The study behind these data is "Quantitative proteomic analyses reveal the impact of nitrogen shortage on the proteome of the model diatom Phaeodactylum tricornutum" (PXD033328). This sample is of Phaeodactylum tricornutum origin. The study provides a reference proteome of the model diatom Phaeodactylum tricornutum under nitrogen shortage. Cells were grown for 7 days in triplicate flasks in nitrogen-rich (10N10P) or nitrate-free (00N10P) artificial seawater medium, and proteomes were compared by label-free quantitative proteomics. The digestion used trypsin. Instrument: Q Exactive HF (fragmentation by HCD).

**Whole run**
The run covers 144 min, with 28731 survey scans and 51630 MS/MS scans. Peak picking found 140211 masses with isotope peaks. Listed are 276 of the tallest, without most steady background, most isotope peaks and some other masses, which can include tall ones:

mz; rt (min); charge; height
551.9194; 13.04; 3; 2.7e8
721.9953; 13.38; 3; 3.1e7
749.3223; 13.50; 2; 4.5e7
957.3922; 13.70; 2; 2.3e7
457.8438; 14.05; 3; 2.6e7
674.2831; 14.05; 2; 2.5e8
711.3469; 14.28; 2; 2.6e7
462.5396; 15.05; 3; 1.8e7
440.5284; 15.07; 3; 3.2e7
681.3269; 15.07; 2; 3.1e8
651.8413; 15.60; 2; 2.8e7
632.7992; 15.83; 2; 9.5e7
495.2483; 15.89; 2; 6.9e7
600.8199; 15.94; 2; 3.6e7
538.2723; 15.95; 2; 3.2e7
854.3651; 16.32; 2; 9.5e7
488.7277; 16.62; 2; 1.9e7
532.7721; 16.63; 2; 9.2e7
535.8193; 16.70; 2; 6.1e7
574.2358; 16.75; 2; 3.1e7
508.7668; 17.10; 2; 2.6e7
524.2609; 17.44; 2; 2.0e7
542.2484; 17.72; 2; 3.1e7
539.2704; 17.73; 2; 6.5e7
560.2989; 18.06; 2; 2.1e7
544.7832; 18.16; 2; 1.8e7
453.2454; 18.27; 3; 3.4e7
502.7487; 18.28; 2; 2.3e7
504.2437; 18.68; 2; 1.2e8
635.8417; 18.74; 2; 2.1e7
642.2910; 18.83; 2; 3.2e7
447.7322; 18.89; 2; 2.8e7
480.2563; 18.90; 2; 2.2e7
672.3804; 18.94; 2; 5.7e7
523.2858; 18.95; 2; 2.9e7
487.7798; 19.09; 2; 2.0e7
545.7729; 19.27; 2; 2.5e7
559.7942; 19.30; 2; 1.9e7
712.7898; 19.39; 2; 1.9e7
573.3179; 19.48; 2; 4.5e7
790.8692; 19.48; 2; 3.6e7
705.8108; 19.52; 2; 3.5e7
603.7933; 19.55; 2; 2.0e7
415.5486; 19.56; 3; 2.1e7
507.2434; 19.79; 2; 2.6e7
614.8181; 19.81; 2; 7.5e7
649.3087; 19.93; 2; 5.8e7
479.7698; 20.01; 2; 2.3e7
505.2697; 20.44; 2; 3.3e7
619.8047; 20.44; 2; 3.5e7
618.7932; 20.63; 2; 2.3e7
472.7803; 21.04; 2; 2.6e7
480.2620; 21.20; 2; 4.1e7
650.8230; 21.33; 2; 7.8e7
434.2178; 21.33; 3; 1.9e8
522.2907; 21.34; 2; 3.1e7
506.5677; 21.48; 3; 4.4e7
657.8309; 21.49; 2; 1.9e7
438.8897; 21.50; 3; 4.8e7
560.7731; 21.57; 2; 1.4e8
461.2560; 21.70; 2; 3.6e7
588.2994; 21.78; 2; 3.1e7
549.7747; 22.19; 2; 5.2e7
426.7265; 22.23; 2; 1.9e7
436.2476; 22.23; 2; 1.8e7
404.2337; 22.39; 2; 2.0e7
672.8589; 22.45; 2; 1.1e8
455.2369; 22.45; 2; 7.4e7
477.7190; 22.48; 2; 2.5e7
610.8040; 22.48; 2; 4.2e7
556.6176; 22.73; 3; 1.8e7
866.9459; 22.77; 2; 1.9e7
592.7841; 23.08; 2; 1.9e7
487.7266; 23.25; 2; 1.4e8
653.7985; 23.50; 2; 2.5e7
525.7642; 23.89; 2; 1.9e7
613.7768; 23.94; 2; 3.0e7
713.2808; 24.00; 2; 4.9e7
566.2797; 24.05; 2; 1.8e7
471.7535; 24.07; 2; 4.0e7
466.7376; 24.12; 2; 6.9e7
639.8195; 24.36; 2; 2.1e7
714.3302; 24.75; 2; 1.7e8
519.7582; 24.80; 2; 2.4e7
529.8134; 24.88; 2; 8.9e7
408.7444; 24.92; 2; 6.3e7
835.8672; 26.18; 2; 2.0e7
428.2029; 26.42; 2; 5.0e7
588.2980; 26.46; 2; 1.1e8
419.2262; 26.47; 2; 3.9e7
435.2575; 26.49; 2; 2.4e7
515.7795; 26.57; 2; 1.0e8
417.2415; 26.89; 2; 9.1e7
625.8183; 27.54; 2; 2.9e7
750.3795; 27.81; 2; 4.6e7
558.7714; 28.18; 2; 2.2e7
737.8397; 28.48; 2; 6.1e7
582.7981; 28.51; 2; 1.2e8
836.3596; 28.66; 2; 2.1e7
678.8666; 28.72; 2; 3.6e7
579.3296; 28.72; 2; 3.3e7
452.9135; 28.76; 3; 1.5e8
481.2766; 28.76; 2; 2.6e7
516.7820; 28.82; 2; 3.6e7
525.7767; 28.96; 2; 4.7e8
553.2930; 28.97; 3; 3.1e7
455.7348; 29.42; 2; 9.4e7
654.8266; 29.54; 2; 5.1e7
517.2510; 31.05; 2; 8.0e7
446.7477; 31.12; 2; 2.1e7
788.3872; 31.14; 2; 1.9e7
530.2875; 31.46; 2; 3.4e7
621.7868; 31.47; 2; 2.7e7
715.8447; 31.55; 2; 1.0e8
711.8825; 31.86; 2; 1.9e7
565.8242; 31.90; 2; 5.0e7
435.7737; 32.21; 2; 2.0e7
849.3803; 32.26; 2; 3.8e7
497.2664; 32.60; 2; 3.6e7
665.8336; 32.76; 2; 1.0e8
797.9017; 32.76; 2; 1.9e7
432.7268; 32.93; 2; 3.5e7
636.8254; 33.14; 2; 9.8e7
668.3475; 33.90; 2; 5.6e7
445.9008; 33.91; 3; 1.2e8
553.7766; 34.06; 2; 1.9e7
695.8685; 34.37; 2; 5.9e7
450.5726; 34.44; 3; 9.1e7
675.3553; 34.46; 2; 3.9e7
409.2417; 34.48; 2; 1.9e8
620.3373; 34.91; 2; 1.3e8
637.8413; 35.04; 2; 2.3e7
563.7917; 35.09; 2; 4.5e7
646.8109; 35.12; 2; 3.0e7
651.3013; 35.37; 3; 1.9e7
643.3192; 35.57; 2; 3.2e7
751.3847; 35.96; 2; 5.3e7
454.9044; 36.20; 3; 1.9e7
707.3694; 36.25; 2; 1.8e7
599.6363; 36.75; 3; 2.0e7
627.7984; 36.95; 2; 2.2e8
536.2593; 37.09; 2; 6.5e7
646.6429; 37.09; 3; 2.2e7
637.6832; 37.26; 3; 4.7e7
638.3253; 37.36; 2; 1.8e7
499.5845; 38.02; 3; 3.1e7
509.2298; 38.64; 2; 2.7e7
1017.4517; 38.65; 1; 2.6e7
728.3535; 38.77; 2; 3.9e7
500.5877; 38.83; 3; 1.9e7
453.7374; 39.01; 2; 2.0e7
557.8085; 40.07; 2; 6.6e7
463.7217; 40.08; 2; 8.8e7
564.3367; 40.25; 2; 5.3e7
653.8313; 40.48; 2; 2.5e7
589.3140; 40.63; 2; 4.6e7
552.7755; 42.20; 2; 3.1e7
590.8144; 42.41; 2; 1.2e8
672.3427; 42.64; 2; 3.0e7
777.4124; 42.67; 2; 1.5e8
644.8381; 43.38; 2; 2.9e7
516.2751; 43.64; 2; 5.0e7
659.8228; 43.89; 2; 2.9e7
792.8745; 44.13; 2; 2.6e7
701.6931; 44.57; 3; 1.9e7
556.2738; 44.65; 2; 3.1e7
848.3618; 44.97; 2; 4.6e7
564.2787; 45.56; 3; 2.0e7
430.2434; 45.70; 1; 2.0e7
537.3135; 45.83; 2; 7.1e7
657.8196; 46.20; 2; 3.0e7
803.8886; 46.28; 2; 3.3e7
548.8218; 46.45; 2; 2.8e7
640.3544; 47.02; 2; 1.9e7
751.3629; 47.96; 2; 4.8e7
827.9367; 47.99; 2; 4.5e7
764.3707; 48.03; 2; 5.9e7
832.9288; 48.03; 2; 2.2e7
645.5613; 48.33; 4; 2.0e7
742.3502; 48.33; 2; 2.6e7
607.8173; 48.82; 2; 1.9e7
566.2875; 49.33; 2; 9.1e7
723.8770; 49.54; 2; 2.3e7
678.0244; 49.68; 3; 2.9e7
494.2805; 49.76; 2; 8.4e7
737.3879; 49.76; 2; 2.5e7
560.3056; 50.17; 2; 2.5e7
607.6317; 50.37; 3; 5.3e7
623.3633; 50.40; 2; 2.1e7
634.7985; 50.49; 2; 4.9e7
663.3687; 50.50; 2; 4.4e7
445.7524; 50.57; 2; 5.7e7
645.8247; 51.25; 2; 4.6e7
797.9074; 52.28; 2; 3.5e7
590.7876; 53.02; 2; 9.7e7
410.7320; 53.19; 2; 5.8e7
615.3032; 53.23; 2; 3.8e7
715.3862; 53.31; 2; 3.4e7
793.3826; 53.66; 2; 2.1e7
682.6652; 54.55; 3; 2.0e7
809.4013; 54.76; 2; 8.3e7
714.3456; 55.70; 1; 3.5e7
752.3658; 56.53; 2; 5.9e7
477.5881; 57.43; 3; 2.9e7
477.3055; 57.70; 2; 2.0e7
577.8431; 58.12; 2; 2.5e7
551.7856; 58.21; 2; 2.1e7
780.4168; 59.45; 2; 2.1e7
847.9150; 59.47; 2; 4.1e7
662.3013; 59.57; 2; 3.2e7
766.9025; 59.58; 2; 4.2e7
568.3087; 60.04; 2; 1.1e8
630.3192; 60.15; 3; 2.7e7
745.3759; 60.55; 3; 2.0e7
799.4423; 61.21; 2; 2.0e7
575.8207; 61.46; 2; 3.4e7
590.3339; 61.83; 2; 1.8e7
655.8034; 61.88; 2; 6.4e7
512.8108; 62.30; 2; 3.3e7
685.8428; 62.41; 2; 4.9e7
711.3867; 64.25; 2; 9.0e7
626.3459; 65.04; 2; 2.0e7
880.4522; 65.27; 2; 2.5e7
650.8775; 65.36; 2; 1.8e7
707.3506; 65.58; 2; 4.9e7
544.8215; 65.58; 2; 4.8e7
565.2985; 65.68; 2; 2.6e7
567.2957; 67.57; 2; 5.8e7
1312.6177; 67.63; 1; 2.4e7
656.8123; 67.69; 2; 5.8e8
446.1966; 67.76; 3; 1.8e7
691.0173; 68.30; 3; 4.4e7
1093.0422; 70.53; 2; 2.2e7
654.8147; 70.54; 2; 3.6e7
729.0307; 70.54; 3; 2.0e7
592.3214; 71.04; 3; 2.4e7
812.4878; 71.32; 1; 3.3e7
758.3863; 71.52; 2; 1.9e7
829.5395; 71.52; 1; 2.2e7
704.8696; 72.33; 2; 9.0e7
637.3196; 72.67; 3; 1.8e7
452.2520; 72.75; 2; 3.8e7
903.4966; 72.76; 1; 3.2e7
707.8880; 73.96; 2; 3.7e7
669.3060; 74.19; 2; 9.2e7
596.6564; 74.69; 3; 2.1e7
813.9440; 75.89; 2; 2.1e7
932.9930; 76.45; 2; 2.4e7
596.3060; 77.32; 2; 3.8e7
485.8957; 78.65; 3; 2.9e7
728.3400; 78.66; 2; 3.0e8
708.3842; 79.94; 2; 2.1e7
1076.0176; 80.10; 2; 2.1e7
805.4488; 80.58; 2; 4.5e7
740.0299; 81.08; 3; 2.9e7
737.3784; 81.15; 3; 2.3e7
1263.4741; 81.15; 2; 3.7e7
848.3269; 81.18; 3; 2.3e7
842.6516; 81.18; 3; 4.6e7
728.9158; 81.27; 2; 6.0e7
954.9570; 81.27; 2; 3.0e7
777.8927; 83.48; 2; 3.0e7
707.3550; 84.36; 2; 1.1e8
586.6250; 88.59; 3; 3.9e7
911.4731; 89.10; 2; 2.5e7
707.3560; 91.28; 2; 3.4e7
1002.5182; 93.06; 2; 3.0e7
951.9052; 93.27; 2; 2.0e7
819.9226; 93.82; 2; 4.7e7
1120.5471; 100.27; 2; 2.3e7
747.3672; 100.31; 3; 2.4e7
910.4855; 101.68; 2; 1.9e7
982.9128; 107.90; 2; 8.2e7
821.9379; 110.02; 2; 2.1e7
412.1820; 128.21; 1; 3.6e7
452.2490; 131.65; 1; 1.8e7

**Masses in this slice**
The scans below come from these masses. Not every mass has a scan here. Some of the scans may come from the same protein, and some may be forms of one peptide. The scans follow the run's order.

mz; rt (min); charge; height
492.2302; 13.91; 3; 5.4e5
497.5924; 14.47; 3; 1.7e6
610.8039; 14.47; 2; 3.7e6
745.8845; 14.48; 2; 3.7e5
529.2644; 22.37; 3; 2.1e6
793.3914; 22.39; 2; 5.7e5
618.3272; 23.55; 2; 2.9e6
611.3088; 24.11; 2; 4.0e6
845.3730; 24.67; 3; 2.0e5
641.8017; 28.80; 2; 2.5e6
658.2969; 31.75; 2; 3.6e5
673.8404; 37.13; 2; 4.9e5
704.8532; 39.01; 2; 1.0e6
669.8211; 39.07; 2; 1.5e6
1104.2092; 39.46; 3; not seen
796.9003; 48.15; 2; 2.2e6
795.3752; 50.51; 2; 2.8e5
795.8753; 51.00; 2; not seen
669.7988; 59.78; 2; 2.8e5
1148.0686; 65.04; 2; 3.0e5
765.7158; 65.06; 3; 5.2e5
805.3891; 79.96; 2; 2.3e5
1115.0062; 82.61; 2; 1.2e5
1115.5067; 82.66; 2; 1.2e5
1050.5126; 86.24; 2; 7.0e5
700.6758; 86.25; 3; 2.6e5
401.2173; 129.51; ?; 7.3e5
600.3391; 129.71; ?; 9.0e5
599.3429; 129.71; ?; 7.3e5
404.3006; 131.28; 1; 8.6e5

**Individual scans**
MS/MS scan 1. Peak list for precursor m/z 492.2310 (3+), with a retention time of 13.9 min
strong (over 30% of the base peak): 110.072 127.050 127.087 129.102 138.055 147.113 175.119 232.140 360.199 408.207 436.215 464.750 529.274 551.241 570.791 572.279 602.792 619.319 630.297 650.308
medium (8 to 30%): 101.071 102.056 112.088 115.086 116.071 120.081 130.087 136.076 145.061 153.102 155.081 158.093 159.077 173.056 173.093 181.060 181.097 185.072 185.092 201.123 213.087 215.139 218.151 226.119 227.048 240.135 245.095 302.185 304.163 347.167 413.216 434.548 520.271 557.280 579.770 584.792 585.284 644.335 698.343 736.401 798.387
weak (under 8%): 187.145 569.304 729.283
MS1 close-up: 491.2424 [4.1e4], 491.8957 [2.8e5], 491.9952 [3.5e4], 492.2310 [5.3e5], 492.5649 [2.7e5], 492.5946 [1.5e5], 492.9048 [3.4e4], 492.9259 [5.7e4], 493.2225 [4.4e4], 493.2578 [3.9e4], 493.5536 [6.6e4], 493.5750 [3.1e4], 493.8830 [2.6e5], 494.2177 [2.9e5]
Best candidate: GDPM(ox)EISRPDGAGR at M+1 [strong]
Assigned peaks: imm(E) at 102.056; imm(R-NH3) at 112.088; a2 at 145.061; y1-NH3 at 158.093; b2 at 173.056; y1 at 175.119; y2 at 232.140; y4 at 360.199; y8++ at 408.207; y12+++ at 434.548; y9++ at 464.750; y10-H2O++ at 520.271; y10++ at 529.274; y11-CH4SO++ at 570.791; y6 at 572.279; y11++ at 602.792; y8-NH3 at 798.387

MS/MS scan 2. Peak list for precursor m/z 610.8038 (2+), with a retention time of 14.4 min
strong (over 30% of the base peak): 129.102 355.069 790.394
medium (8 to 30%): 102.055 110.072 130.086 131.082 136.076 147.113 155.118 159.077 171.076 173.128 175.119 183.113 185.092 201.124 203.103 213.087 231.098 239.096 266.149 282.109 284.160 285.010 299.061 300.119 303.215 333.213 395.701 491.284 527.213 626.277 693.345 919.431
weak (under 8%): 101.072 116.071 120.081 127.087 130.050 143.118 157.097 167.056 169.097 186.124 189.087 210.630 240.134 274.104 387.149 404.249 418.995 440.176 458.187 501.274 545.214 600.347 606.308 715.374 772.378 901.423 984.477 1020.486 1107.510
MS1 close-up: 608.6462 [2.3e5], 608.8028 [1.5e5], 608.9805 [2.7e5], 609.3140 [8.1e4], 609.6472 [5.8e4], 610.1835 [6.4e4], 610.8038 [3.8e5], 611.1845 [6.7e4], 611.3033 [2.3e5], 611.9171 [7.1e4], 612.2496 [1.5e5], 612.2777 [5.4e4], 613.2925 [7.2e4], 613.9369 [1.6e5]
Best candidate: LSTEPSDSASVK [very strong]
Source protein: Uncharacterized protein (PHATRDRAFT_54686, B7G2A6)
Assigned peaks: imm(E) at 102.055; y1-H2O at 129.102; y1-NH3 at 130.086; y1 at 147.113; a2 at 173.128; b2-H2O at 183.113; b2 at 201.124; int. DSA at 274.104; int. PSD-H2O at 282.109; b3-H2O at 284.160; int. PSD at 300.119; y3 at 333.213; int. PSDS at 387.149; y8++ at 395.701; y4 at 404.249; int. PSDSA at 458.187; y5 at 491.284; y6 at 606.308; y7 at 693.345; y8-H2O at 772.378; y8 at 790.394; y9-H2O at 901.423; y9 at 919.431; y10 at 1020.486; y11 at 1107.510

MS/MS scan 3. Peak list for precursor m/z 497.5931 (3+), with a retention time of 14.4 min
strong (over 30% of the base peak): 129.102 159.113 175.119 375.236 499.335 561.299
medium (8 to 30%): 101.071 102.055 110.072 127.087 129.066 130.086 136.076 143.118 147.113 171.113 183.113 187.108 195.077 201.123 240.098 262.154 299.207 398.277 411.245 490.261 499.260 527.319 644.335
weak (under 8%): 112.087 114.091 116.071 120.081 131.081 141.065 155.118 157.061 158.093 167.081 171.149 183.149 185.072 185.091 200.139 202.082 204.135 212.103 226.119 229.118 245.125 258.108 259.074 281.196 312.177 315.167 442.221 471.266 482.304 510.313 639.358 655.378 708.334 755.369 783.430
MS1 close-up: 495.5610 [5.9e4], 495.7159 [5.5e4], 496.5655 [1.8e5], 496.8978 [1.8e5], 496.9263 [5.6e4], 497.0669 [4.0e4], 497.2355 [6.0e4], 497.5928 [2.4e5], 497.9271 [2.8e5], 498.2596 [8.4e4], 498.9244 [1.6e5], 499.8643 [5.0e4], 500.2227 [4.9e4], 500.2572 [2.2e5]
Best candidate: KAVVEQQM(ox)ADLSR [very strong]
Source protein: S1 motif domain-containing protein (PHATRDRAFT_10847, B7FU58)
Assigned peaks: imm(Q) at 101.071; imm(E) at 102.055; imm(R-NH3) at 112.087; y1-NH3 at 158.093; y1 at 175.119; b2-NH3 at 183.113; b2 at 200.139; y2-NH3 at 245.125; y2 at 262.154; b3-H2O at 281.196; b3 at 299.207; y3 at 375.236; b4 at 398.277; y4 at 490.261; b5 at 527.319; y5 at 561.299; y6-CH4SO at 644.335; b6 at 655.378; y6 at 708.334; b7 at 783.430

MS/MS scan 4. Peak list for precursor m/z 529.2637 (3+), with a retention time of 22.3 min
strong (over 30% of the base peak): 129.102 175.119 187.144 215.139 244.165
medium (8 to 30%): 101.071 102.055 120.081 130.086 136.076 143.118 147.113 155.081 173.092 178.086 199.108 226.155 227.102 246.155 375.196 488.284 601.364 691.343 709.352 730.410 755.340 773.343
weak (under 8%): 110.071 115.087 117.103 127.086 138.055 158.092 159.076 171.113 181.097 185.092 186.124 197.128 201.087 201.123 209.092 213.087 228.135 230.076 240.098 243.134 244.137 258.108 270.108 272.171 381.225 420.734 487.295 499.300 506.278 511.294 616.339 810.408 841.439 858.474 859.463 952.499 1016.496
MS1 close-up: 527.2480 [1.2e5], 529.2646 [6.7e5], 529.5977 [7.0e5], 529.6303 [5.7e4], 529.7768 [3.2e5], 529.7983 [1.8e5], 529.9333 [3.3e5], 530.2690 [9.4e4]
Best candidate: TLEPEPGDM(ox)LKDPK [strong]
Source protein: S1 motif domain-containing protein (PHATRDRAFT_10847, B7FU58)
Assigned peaks: imm(E) at 102.055; y1-H2O at 129.102; y1-NH3 at 130.086; y1 at 147.113; a2 at 187.144; b2-H2O at 197.128; b2 at 215.139; y2-H2O at 226.155; y2 at 244.165; int. PGD at 270.108

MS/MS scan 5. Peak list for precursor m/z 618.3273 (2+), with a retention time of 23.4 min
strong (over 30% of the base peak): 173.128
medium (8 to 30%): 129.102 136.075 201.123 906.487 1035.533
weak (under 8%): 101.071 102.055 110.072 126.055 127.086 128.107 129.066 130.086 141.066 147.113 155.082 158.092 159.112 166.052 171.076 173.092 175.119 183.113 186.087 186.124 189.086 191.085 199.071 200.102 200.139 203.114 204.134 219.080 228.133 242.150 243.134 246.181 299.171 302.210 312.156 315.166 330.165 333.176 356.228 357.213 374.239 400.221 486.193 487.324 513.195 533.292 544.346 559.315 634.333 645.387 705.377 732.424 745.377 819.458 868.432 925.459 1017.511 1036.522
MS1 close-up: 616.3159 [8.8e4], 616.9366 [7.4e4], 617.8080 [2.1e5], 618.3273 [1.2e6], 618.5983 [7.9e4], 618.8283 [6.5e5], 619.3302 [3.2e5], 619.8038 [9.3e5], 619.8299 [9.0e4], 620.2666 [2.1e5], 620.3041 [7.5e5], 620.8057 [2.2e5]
Best candidate: SIESSSTGLQVK [very strong]
Source protein: Uncharacterized protein (PHATRDRAFT_54686, B7G2A6)
Assigned peaks: imm(Q) at 101.071; imm(E) at 102.055; y1-H2O at 129.102; y1-NH3 at 130.086; y1 at 147.113; int. ST-H2O at 171.076; a2 at 173.128; b2-H2O at 183.113; int. ST at 189.086; int. QV-CO at 200.139; b2 at 201.123; int. QV at 228.133; int. LQ at 242.150; int. IE at 243.134; y2 at 246.181; int. GLQ at 299.171; b3-H2O at 312.156; b3 at 330.165; y3-H2O at 356.228; y3-NH3 at 357.213; y3 at 374.239; int. TGLQ at 400.221; y4 at 487.324; y5 at 544.346; y6 at 645.387; y7 at 732.424; y8 at 819.458; y9 at 906.487; y10-H2O at 1017.511; y10 at 1035.533

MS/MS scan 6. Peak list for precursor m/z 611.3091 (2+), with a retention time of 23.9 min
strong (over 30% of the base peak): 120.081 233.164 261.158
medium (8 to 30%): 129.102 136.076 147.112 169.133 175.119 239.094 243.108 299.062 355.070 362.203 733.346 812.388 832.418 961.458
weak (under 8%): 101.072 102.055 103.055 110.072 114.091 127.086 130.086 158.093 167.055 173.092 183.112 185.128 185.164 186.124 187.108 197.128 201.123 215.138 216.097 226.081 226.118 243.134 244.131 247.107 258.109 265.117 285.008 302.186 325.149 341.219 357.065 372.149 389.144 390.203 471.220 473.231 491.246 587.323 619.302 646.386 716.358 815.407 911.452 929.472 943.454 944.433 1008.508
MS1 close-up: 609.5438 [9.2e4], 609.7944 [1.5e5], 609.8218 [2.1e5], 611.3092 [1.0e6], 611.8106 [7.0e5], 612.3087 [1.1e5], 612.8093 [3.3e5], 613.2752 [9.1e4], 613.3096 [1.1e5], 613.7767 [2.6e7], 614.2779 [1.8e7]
Best candidate: FLEVNQETNK [very strong]
Source protein: S1 motif domain-containing protein (PHATRDRAFT_10847, B7FU58)
Assigned peaks: imm(Q) at 101.072; imm(E) at 102.055; imm(F) at 120.081; y1-H2O at 129.102; y1-NH3 at 130.086; y1 at 147.112; int. LE-CO at 215.138; int. TN at 216.097; a2 at 233.164; int. NQ at 243.108; int. LE at 243.134; y2-NH3 at 244.131; int. QE at 258.109; b2 at 261.158; y3 at 362.203; int. NQE at 372.149; b3 at 390.203; int. EVNQ at 471.220; y4-H2O at 473.231; y4 at 491.246; y5 at 619.302; y6 at 733.346; y7 at 832.418; b8-H2O at 943.454; b8-NH3 at 944.433; b8 at 961.458

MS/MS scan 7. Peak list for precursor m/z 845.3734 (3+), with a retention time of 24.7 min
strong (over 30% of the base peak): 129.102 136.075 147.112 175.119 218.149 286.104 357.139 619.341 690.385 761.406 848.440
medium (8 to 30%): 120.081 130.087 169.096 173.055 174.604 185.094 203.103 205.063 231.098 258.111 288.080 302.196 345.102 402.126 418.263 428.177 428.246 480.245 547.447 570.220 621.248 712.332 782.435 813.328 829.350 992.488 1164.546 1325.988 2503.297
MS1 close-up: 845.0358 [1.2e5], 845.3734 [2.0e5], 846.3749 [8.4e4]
Best candidate: TEGSSGSYQEIGGN(deam)GDGSSAAGGSGTIK at M+2 [moderate]; else TEGSSGSYQ(deam)EIGGNGDGSSAAGGSGTIK at M+2 [very weak]
Source protein: Uncharacterized protein (PHATRDRAFT_54686, B7G2A6)
Assigned peaks (first sequence): y1-H2O at 129.102; y1-NH3 at 130.087; imm(Y) at 136.075; y1 at 147.112; int. GN(deam) at 173.055; a2 at 203.103; b2 at 231.098; int. N(deam)GD at 288.080; int. GN(deam)GD at 345.102; b4-H2O at 357.139; y4 at 418.263; y7 at 619.341; y8 at 690.385; y9 at 761.406; y10 at 848.440; y12 at 992.488; y14 at 1164.546

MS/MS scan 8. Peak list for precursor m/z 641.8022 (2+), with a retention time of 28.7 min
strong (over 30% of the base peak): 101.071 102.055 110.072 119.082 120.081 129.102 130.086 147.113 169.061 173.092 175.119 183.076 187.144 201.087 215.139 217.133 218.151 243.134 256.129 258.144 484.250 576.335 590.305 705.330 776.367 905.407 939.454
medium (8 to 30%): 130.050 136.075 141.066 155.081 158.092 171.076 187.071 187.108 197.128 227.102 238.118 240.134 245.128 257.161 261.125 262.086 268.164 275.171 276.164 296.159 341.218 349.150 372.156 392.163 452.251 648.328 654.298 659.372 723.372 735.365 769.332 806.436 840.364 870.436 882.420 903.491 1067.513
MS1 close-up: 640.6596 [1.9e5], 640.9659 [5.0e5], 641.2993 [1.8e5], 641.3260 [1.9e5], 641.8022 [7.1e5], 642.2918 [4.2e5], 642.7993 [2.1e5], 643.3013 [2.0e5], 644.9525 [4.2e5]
Best candidate: EGEPFM(ox)SSAIAK [very strong]
Source protein: Uncharacterized protein (PHATRDRAFT_54686, B7G2A6)
Assigned peaks: a1 at 102.055; imm(F) at 120.081; y1-H2O at 129.102; y1-NH3 at 130.086; y1 at 147.113; b2-H2O at 169.061; b2 at 187.071; y2 at 218.151; int. PFM(ox) at 392.163; y9-CH4SO++ at 452.251; y9++ at 484.250; y6 at 576.335; y7-CH4SO at 659.372; y7 at 723.372; y8-CH4SO at 806.436; y8 at 870.436; y9-CH4SO at 903.491

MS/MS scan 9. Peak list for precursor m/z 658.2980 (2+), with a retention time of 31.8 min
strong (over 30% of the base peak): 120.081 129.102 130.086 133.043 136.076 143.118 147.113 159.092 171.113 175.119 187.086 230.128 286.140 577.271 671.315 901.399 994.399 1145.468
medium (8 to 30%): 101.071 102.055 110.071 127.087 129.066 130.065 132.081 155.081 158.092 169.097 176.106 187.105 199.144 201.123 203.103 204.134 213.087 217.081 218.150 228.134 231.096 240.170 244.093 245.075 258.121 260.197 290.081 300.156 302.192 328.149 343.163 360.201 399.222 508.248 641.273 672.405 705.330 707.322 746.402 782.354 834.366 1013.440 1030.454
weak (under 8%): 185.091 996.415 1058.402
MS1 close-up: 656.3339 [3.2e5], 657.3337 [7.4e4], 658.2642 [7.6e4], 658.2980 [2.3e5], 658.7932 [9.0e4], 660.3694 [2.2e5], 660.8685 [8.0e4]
Best candidate: AVDETEYGFER [strong]
Source protein: S1 motif domain-containing protein (PHATRDRAFT_10847, B7FU58)
Assigned peaks: imm(E) at 102.055; imm(F) at 120.081; imm(Y) at 136.076; a2 at 143.118; y1-NH3 at 158.092; b2 at 171.113; y1 at 175.119; int. ET-CO at 203.103; int. ET-H2O at 213.087; int. DE-CO at 217.081; int. ET at 231.096; int. DE at 245.075; b3 at 286.140; y4 at 508.248; y5 at 671.315; y6-H2O at 782.354; y7 at 901.399; b9-H2O at 994.399; y8-NH3 at 1013.440; y8 at 1030.454; y9 at 1145.468

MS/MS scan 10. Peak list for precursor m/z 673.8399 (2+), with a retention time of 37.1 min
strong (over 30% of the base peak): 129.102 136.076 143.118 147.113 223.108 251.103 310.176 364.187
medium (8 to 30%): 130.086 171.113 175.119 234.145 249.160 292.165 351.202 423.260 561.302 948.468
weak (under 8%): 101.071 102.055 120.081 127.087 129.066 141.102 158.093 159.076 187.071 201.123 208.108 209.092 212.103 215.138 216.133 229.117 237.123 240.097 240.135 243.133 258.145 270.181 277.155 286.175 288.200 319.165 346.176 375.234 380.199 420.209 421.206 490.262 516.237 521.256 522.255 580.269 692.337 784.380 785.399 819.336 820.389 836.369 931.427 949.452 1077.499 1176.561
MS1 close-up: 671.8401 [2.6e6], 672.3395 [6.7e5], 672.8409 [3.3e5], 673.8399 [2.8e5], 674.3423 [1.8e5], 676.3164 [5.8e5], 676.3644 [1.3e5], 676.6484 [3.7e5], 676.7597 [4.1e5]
Relative to scan 3, the neutral mass is about 144.09 Da lighter. Shared peaks include that scan's y1, y3, y4 and y5.
Best candidate: AVVEQQMADLSR [very strong]
Source protein: S1 motif domain-containing protein (PHATRDRAFT_10847, B7FU58)
Assigned peaks: imm(Q) at 101.071; imm(E) at 102.055; a2 at 143.118; y1-NH3 at 158.093; b2 at 171.113; y1 at 175.119; b3 at 270.181; y3 at 375.234; y4 at 490.262; y5 at 561.302; y10-NH3++ at 580.269; y6 at 692.337; y7 at 820.389; y8-NH3 at 931.427; y8 at 948.468; y9 at 1077.499; y10 at 1176.561

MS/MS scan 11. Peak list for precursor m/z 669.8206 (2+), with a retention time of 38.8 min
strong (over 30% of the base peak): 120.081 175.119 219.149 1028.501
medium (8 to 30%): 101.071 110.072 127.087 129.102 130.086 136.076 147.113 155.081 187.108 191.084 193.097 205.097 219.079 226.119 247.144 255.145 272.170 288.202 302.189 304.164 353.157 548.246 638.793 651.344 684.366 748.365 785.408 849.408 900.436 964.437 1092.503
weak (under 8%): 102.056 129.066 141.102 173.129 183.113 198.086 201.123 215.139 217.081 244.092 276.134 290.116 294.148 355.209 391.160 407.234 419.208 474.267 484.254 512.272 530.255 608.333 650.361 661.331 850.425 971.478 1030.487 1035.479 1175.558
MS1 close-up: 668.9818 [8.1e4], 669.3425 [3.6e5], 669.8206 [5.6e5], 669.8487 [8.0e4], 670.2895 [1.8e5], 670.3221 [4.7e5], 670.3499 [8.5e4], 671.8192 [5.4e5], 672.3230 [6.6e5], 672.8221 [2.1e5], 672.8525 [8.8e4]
Best candidate: VFGADTSLEM(ox)PR [very strong]
Source protein: Uncharacterized protein (PHATRDRAFT_54686, B7G2A6)
Assigned peaks: int. GA-CO at 101.071; imm(E) at 102.056; imm(F) at 120.081; int. GA at 129.066; int. SL-CO at 173.129; y1 at 175.119; int. SL-H2O at 183.113; int. SL at 201.123; int. FG at 205.097; int. DT at 217.081; a2 at 219.149; int. GAD at 244.092; b2 at 247.144; y2-NH3 at 255.145; y2 at 272.170; int. FGA at 276.134; b3 at 304.164; y3-CH4SO at 355.209; int. FGAD at 391.160; y3 at 419.208; y4-CH4SO at 484.254; y4 at 548.246; y5 at 661.331; y6-CH4SO at 684.366; y6 at 748.365; y7-CH4SO at 785.408; y7 at 849.408; y8-CH4SO at 900.436; y8 at 964.437; y9-CH4SO at 971.478; y10-CH4SO at 1028.501; y9 at 1035.479; y10 at 1092.503

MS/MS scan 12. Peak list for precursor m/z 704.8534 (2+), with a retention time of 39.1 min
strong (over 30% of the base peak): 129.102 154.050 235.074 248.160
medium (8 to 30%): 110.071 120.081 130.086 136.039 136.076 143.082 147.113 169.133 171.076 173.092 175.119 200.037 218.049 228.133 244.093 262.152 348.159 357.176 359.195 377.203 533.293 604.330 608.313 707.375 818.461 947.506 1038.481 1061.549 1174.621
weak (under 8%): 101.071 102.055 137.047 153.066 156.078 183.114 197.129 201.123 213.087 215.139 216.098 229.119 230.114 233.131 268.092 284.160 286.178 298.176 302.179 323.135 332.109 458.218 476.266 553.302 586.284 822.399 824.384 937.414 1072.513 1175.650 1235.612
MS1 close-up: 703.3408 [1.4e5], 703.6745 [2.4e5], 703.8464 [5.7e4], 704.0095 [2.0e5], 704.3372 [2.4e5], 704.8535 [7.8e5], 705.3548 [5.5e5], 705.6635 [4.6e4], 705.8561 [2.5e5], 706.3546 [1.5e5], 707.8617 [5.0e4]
Best candidate: SM(ox)INELTAGVETK [very strong]
Source protein: Uncharacterized protein (PHATRDRAFT_54686, B7G2A6)
Assigned peaks: imm(E) at 102.055; y1-H2O at 129.102; y1-NH3 at 130.086; y1 at 147.113; b2-CH4SO at 171.076; int. AGV at 228.133; int. TAG at 230.114; b2 at 235.074; y2 at 248.160; b3-CH4SO at 284.160; int. LTA at 286.178; b3 at 348.159; int. INE at 357.176; y3-H2O at 359.195; y3 at 377.203; y4 at 476.266; y5 at 533.293; y6 at 604.330; y8 at 818.461; y9 at 947.506; y10 at 1061.549; y11 at 1174.621

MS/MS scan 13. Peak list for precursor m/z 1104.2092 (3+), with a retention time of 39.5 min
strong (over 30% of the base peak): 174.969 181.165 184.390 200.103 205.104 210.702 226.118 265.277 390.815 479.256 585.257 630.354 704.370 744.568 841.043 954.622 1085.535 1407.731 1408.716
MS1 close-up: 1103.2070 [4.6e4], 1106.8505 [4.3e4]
Best candidate: no confident match

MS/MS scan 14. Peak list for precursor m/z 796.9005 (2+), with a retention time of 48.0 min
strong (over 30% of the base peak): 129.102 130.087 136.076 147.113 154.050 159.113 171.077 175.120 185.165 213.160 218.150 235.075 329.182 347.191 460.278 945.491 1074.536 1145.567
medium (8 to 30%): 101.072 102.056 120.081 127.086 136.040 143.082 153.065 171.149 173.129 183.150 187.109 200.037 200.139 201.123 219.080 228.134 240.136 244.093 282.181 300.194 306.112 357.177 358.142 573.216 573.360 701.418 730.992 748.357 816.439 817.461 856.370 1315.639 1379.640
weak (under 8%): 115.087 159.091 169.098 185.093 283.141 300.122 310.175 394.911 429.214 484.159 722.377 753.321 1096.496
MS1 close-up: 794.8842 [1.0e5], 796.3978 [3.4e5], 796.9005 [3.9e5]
Best candidate: VLSM(ox)AEEDQILEAK at M+1 [very strong]
Source protein: S1 motif domain-containing protein (PHATRDRAFT_10847, B7FU58)
Assigned peaks: imm(Q) at 101.072; imm(E) at 102.056; y1-H2O at 129.102; y1-NH3 at 130.087; y1 at 147.113; a2 at 185.165; y2-H2O at 200.139; y2-NH3 at 201.123; b2 at 213.160; y2 at 218.150; int. M(ox)A at 219.080; int. SM(ox) at 235.075; int. DQ at 244.093; b3-H2O at 282.181; b3 at 300.194; int. SM(ox)A at 306.112; y3-H2O at 329.182; y3 at 347.191; int. DQI at 357.177; b4-H2O at 429.214; y4 at 460.278; y5 at 573.360; y6 at 701.418; y7 at 816.439; y8 at 945.491; y9 at 1074.536; y10 at 1145.567; y12-CH4SO at 1315.639; y12 at 1379.640

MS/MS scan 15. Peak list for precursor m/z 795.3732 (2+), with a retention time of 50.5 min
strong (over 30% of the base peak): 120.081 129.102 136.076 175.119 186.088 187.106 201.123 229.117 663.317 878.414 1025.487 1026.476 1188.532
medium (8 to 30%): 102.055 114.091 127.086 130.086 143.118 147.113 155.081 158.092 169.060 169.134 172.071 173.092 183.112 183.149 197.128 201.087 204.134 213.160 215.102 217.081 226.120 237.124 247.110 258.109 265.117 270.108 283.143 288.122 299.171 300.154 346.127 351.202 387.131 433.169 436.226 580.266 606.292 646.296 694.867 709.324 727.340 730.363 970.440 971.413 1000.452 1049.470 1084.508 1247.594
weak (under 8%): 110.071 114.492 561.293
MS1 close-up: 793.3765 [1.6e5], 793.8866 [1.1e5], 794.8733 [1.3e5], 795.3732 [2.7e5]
Best candidate: IDATYFSQGPGNYR at M+1 [very strong]
Source protein: Uncharacterized protein (PHATRDRAFT_54686, B7G2A6)
Assigned peaks: imm(F) at 120.081; int. GP-CO at 127.086; imm(Y) at 136.076; int. GP at 155.081; y1-NH3 at 158.092; int. GN at 172.071; int. AT at 173.092; y1 at 175.119; int. QG at 186.088; a2 at 201.123; b2 at 229.117; int. TY-CO at 237.124; int. TY at 265.117; b3 at 300.154; y5 at 606.292; y6-NH3 at 646.296; y6 at 663.317; y8 at 878.414; y9 at 1025.487; y10 at 1188.532

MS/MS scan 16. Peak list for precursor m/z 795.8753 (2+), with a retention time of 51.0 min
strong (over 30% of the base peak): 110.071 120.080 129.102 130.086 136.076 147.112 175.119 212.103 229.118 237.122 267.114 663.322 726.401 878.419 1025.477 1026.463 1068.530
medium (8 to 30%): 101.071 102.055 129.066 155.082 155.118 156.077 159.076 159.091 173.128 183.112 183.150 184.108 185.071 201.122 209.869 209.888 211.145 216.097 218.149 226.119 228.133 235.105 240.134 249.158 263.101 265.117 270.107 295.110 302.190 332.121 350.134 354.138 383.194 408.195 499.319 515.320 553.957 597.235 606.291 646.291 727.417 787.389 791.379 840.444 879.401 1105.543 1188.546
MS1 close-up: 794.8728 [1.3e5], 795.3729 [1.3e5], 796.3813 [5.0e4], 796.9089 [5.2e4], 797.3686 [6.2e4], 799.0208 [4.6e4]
Best candidate: IDATYFSQGPGNYR at M+2 [very strong]
Source protein: Uncharacterized protein (PHATRDRAFT_54686, B7G2A6)
Assigned peaks: imm(Q) at 101.071; imm(F) at 120.080; imm(Y) at 136.076; y1 at 175.119; a2 at 201.122; int. GPG at 212.103; b2 at 229.118; b4-H2O at 383.194; y6-NH3 at 646.291; y6 at 663.322; y7 at 791.379; y8 at 878.419; y9 at 1025.477; y10 at 1188.546

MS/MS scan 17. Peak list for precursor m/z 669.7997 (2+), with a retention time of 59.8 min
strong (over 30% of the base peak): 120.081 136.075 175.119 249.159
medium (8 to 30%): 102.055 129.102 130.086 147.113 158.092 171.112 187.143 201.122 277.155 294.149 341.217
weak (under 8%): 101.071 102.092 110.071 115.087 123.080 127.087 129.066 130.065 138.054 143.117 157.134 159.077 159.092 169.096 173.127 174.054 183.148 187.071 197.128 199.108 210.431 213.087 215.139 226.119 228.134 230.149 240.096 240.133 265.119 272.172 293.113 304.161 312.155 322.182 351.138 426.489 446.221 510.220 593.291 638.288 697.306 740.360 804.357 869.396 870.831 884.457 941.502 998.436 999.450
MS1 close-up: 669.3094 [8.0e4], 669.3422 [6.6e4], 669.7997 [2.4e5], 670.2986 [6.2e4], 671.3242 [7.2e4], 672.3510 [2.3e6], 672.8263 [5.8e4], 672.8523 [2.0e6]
Best candidate: LYEEFFSEM(ox)K [weak]
Source protein: Uncharacterized protein (PHATRDRAFT_54686, B7G2A6), if the peptide is right
Assigned peaks: imm(E) at 102.055; imm(F) at 120.081; y1-H2O at 129.102; y1-NH3 at 130.086; imm(Y) at 136.075; y1 at 147.113; y2-CH4SO at 230.149; a2 at 249.159; b2 at 277.155; y2 at 294.149; y4-CH4SO at 446.221; y4 at 510.220; y5-CH4SO at 593.291; y6-CH4SO at 740.360; y6 at 804.357

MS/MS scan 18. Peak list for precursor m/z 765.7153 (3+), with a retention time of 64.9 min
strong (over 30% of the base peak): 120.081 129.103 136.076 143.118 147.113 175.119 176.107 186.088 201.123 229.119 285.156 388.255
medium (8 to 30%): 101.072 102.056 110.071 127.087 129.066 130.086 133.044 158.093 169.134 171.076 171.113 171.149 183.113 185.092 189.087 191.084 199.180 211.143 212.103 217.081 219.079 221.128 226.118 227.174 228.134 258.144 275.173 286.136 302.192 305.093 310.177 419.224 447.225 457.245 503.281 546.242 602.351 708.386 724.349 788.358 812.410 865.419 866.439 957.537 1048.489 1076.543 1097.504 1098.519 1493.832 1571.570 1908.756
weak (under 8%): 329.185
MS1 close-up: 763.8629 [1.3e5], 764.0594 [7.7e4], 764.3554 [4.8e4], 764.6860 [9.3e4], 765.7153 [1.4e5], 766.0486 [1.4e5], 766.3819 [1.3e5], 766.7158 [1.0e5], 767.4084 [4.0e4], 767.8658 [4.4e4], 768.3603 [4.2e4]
Best candidate: NAVVQGTAVEYSGSGC(cam)LVDIGAK [strong]
Source protein: S1 motif domain-containing protein (PHATRDRAFT_10847, B7FU58)
Assigned peaks: imm(Q) at 101.072; imm(E) at 102.056; y1-H2O at 129.103; y1-NH3 at 130.086; imm(C(cam)) at 133.044; imm(Y) at 136.076; y1 at 147.113; a2 at 158.093; b2 at 186.088; y2-NH3 at 201.123; y3-NH3 at 258.144; y3 at 275.173; b3 at 285.156; int. SGC(cam) at 305.093; int. GTAV at 329.185; y4 at 388.255; y5 at 503.281; y6 at 602.351; y11 at 1076.543

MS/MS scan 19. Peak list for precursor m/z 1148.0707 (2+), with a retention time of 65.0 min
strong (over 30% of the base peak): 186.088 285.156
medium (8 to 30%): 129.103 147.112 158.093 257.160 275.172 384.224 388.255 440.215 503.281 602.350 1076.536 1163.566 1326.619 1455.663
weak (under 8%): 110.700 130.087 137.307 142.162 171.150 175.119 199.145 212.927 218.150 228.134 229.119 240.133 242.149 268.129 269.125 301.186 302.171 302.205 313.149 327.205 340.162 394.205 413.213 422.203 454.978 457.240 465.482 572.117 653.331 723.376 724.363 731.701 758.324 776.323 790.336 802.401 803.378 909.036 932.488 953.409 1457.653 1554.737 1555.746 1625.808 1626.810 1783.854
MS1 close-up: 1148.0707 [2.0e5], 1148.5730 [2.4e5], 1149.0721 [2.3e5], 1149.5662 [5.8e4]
Same neutral mass as scan 18, in a different charge state and at about the same time. The peaks in common include scan 18's b2, b3, y1, y3, y4, y5, y6 and y11.
Best candidate: NAVVQGTAVEYSGSGC(cam)LVDIGAK [very strong]
Source protein: S1 motif domain-containing protein (PHATRDRAFT_10847, B7FU58)
Assigned peaks: y1-H2O at 129.103; y1-NH3 at 130.087; y1 at 147.112; a2 at 158.093; int. VV-CO at 171.150; b2 at 186.088; int. VV at 199.145; y2 at 218.150; int. VQ at 228.134; int. VE at 229.119; int. IGA at 242.149; a3 at 257.160; b3-NH3 at 268.129; y3 at 275.172; b3 at 285.156; int. VVQ at 327.205; b4 at 384.224; y4 at 388.255; y5 at 503.281; y6 at 602.350; b7-NH3 at 653.331; b8-H2O at 723.376; b8-NH3 at 724.363; y9 at 932.488; y11 at 1076.536; y12 at 1163.566; y13 at 1326.619; y14 at 1455.663; y15 at 1554.737; y15 isotope at 1555.746; y18 at 1783.854

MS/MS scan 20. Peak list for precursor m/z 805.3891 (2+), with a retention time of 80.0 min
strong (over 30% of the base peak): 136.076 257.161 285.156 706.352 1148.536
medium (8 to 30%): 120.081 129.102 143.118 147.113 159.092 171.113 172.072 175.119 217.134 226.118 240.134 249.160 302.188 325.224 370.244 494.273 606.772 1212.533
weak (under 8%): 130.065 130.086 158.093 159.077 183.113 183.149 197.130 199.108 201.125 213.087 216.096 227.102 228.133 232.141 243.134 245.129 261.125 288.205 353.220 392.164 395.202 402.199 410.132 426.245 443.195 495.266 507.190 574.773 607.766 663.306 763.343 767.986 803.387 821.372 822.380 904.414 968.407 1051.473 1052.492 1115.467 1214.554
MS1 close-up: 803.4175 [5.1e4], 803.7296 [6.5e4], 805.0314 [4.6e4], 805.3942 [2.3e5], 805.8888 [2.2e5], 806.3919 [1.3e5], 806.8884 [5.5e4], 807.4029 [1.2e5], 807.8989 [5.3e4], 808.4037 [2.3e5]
Best candidate: GGGILPFM(ox)DPDVYGR [very strong]
Source protein: Uncharacterized protein (PHATRDRAFT_54686, B7G2A6)
Assigned peaks: imm(F) at 120.081; imm(Y) at 136.076; int. GI-CO at 143.118; y1-NH3 at 158.093; int. GI at 171.113; b3 at 172.072; y1 at 175.119; int. DP at 213.087; int. PF-CO at 217.134; int. GGI at 228.133; y2 at 232.141; int. PF at 245.129; a4 at 257.161; b4 at 285.156; int. PFM(ox) at 392.164; y3 at 395.202; y4 at 494.273; int. PFM(ox)D at 507.190; y10-CH4SO++ at 574.773; y10++ at 606.772; y11++ at 663.306; y6 at 706.352; y7 at 821.372; b9 at 904.414; y8 at 968.407; y9 at 1115.467; y10-CH4SO at 1148.536; y10 at 1212.533

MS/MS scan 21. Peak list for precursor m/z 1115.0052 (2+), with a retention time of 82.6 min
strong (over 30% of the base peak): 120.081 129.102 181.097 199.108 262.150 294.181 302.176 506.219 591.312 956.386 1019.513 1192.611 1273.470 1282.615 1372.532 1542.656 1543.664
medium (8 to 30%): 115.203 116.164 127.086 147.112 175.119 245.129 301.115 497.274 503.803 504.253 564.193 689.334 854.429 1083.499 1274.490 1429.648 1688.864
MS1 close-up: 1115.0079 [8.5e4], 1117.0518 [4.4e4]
Best candidate: GGIPTIM(ox)GLVDSDATYDEDSR at M+1 [strong]
Source protein: Uncharacterized protein (PHATRDRAFT_54686, B7G2A6)
Assigned peaks: y1 at 175.119; y2 at 262.150; y4 at 506.219; y8 at 956.386; y11 at 1273.470; y12 at 1372.532; y14 at 1542.656; y14 isotope at 1543.664

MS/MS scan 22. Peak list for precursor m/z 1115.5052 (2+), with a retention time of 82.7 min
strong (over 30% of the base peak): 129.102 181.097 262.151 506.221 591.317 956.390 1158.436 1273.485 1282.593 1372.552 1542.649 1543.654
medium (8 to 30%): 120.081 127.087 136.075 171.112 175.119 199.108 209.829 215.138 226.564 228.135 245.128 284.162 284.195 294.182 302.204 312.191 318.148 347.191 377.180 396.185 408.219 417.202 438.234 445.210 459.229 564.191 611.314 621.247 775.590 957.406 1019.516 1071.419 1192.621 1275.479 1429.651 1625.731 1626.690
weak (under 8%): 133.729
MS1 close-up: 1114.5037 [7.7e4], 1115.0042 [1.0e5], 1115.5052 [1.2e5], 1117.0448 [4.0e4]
Best candidate: GGIPTIM(ox)GLVDSDATYDEDSR at M+2 [very strong]
Source protein: Uncharacterized protein (PHATRDRAFT_54686, B7G2A6)
Assigned peaks: imm(Y) at 136.075; int. GI at 171.112; y1 at 175.119; int. PT-H2O at 181.097; int. PT at 199.108; int. TI at 215.138; b3 at 228.135; y2-NH3 at 245.128; y2 at 262.151; int. IPT-H2O at 294.182; int. IPT at 312.191; int. IM(ox)G at 318.148; y3 at 377.180; b5-H2O at 408.219; int. PTIM(ox) at 459.229; y4 at 506.221; y5 at 621.247; y8 at 956.390; y9 at 1071.419; y10 at 1158.436; y11 at 1273.485; y12 at 1372.552; y14 at 1542.649; y14 isotope at 1543.654

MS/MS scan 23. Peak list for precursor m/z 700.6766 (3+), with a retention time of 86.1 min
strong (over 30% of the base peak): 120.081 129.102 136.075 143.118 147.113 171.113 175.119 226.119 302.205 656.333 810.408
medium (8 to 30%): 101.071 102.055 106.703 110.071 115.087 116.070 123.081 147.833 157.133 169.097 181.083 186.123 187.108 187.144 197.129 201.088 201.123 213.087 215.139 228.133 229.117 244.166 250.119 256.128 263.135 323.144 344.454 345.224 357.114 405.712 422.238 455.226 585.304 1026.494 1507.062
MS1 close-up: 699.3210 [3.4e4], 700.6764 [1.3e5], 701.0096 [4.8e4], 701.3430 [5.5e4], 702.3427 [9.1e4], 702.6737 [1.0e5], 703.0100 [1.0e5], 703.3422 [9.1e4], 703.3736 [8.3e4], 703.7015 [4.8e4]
Best candidate: GLSSSSVDDILDTPQYGFAK [strong]
Source protein: Uncharacterized protein (PHATRDRAFT_54686, B7G2A6)
Assigned peaks: imm(Q) at 101.071; imm(F) at 120.081; y1-H2O at 129.102; imm(Y) at 136.075; a2 at 143.118; y1 at 147.113; int. SV-H2O at 169.097; b2 at 171.113; int. SV at 187.108; y2-NH3 at 201.123; int. PQ at 226.119; int. DI at 229.117; y7++ at 405.712; y4 at 422.238; y5 at 585.304; y7 at 810.408; y9 at 1026.494

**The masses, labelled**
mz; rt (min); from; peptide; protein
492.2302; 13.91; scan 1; GDPM(ox)EISRPDGAGR at M+1; -
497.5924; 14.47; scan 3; KAVVEQQM(ox)ADLSR; S1 motif domain-containing protein (B7FU58)
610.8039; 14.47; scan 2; LSTEPSDSASVK; Uncharacterized protein (B7G2A6)
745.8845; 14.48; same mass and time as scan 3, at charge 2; KAVVEQQM(ox)ADLSR; S1 motif domain-containing protein (B7FU58)
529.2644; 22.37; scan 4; TLEPEPGDM(ox)LKDPK; S1 motif domain-containing protein (B7FU58)
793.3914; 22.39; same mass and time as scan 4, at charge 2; TLEPEPGDM(ox)LKDPK; S1 motif domain-containing protein (B7FU58)
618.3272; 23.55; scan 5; SIESSSTGLQVK; Uncharacterized protein (B7G2A6)
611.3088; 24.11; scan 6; FLEVNQETNK; S1 motif domain-containing protein (B7FU58)
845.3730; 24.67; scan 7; TEGSSGSYQEIGGN(deam)GDGSSAAGGSGTIK at M+2 (uncertain); Uncharacterized protein (B7G2A6)
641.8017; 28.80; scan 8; EGEPFM(ox)SSAIAK; Uncharacterized protein (B7G2A6)
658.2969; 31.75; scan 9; AVDETEYGFER; S1 motif domain-containing protein (B7FU58)
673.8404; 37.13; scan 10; AVVEQQMADLSR; S1 motif domain-containing protein (B7FU58)
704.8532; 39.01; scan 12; SM(ox)INELTAGVETK; Uncharacterized protein (B7G2A6)
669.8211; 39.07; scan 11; VFGADTSLEM(ox)PR; Uncharacterized protein (B7G2A6)
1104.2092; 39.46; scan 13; unknown; -
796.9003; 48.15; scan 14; VLSM(ox)AEEDQILEAK at M+1; S1 motif domain-containing protein (B7FU58)
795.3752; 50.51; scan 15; IDATYFSQGPGNYR at M+1; Uncharacterized protein (B7G2A6)
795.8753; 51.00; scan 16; IDATYFSQGPGNYR at M+2; Uncharacterized protein (B7G2A6)
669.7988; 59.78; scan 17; LYEEFFSEM(ox)K (uncertain); Uncharacterized protein (B7G2A6), if the peptide is right
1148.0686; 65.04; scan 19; NAVVQGTAVEYSGSGC(cam)LVDIGAK; S1 motif domain-containing protein (B7FU58)
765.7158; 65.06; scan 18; NAVVQGTAVEYSGSGC(cam)LVDIGAK; S1 motif domain-containing protein (B7FU58)
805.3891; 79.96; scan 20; GGGILPFM(ox)DPDVYGR; Uncharacterized protein (B7G2A6)
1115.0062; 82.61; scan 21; GGIPTIM(ox)GLVDSDATYDEDSR at M+1; Uncharacterized protein (B7G2A6)
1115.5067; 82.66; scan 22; GGIPTIM(ox)GLVDSDATYDEDSR at M+2; Uncharacterized protein (B7G2A6)
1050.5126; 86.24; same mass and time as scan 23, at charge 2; GLSSSSVDDILDTPQYGFAK; Uncharacterized protein (B7G2A6)
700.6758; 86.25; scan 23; GLSSSSVDDILDTPQYGFAK; Uncharacterized protein (B7G2A6)
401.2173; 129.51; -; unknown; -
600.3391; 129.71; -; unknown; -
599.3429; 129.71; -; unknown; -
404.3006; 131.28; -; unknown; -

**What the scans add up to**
- Scans 2, 5, 7, 8, 11, 12, 15, 16, 20, 21, 22 and 23: 10 peptides of Uncharacterized protein (PHATRDRAFT_54686, B7G2A6). These scans cover residues 11-38, 70-81, 302-313, 344-375, 431-443, 464-484, 507-520, 739-750 and 1057-1071 of its 1226 residues. Scan 17 may belong here too.
- Scans 3, 4, 6, 9, 10, 14, 18 and 19: 7 peptides of S1 motif domain-containing protein (PHATRDRAFT_10847, B7FU58). These scans cover residues 13-46, 104-117, 160-169, 176-188 and 258-271 of its 284 residues.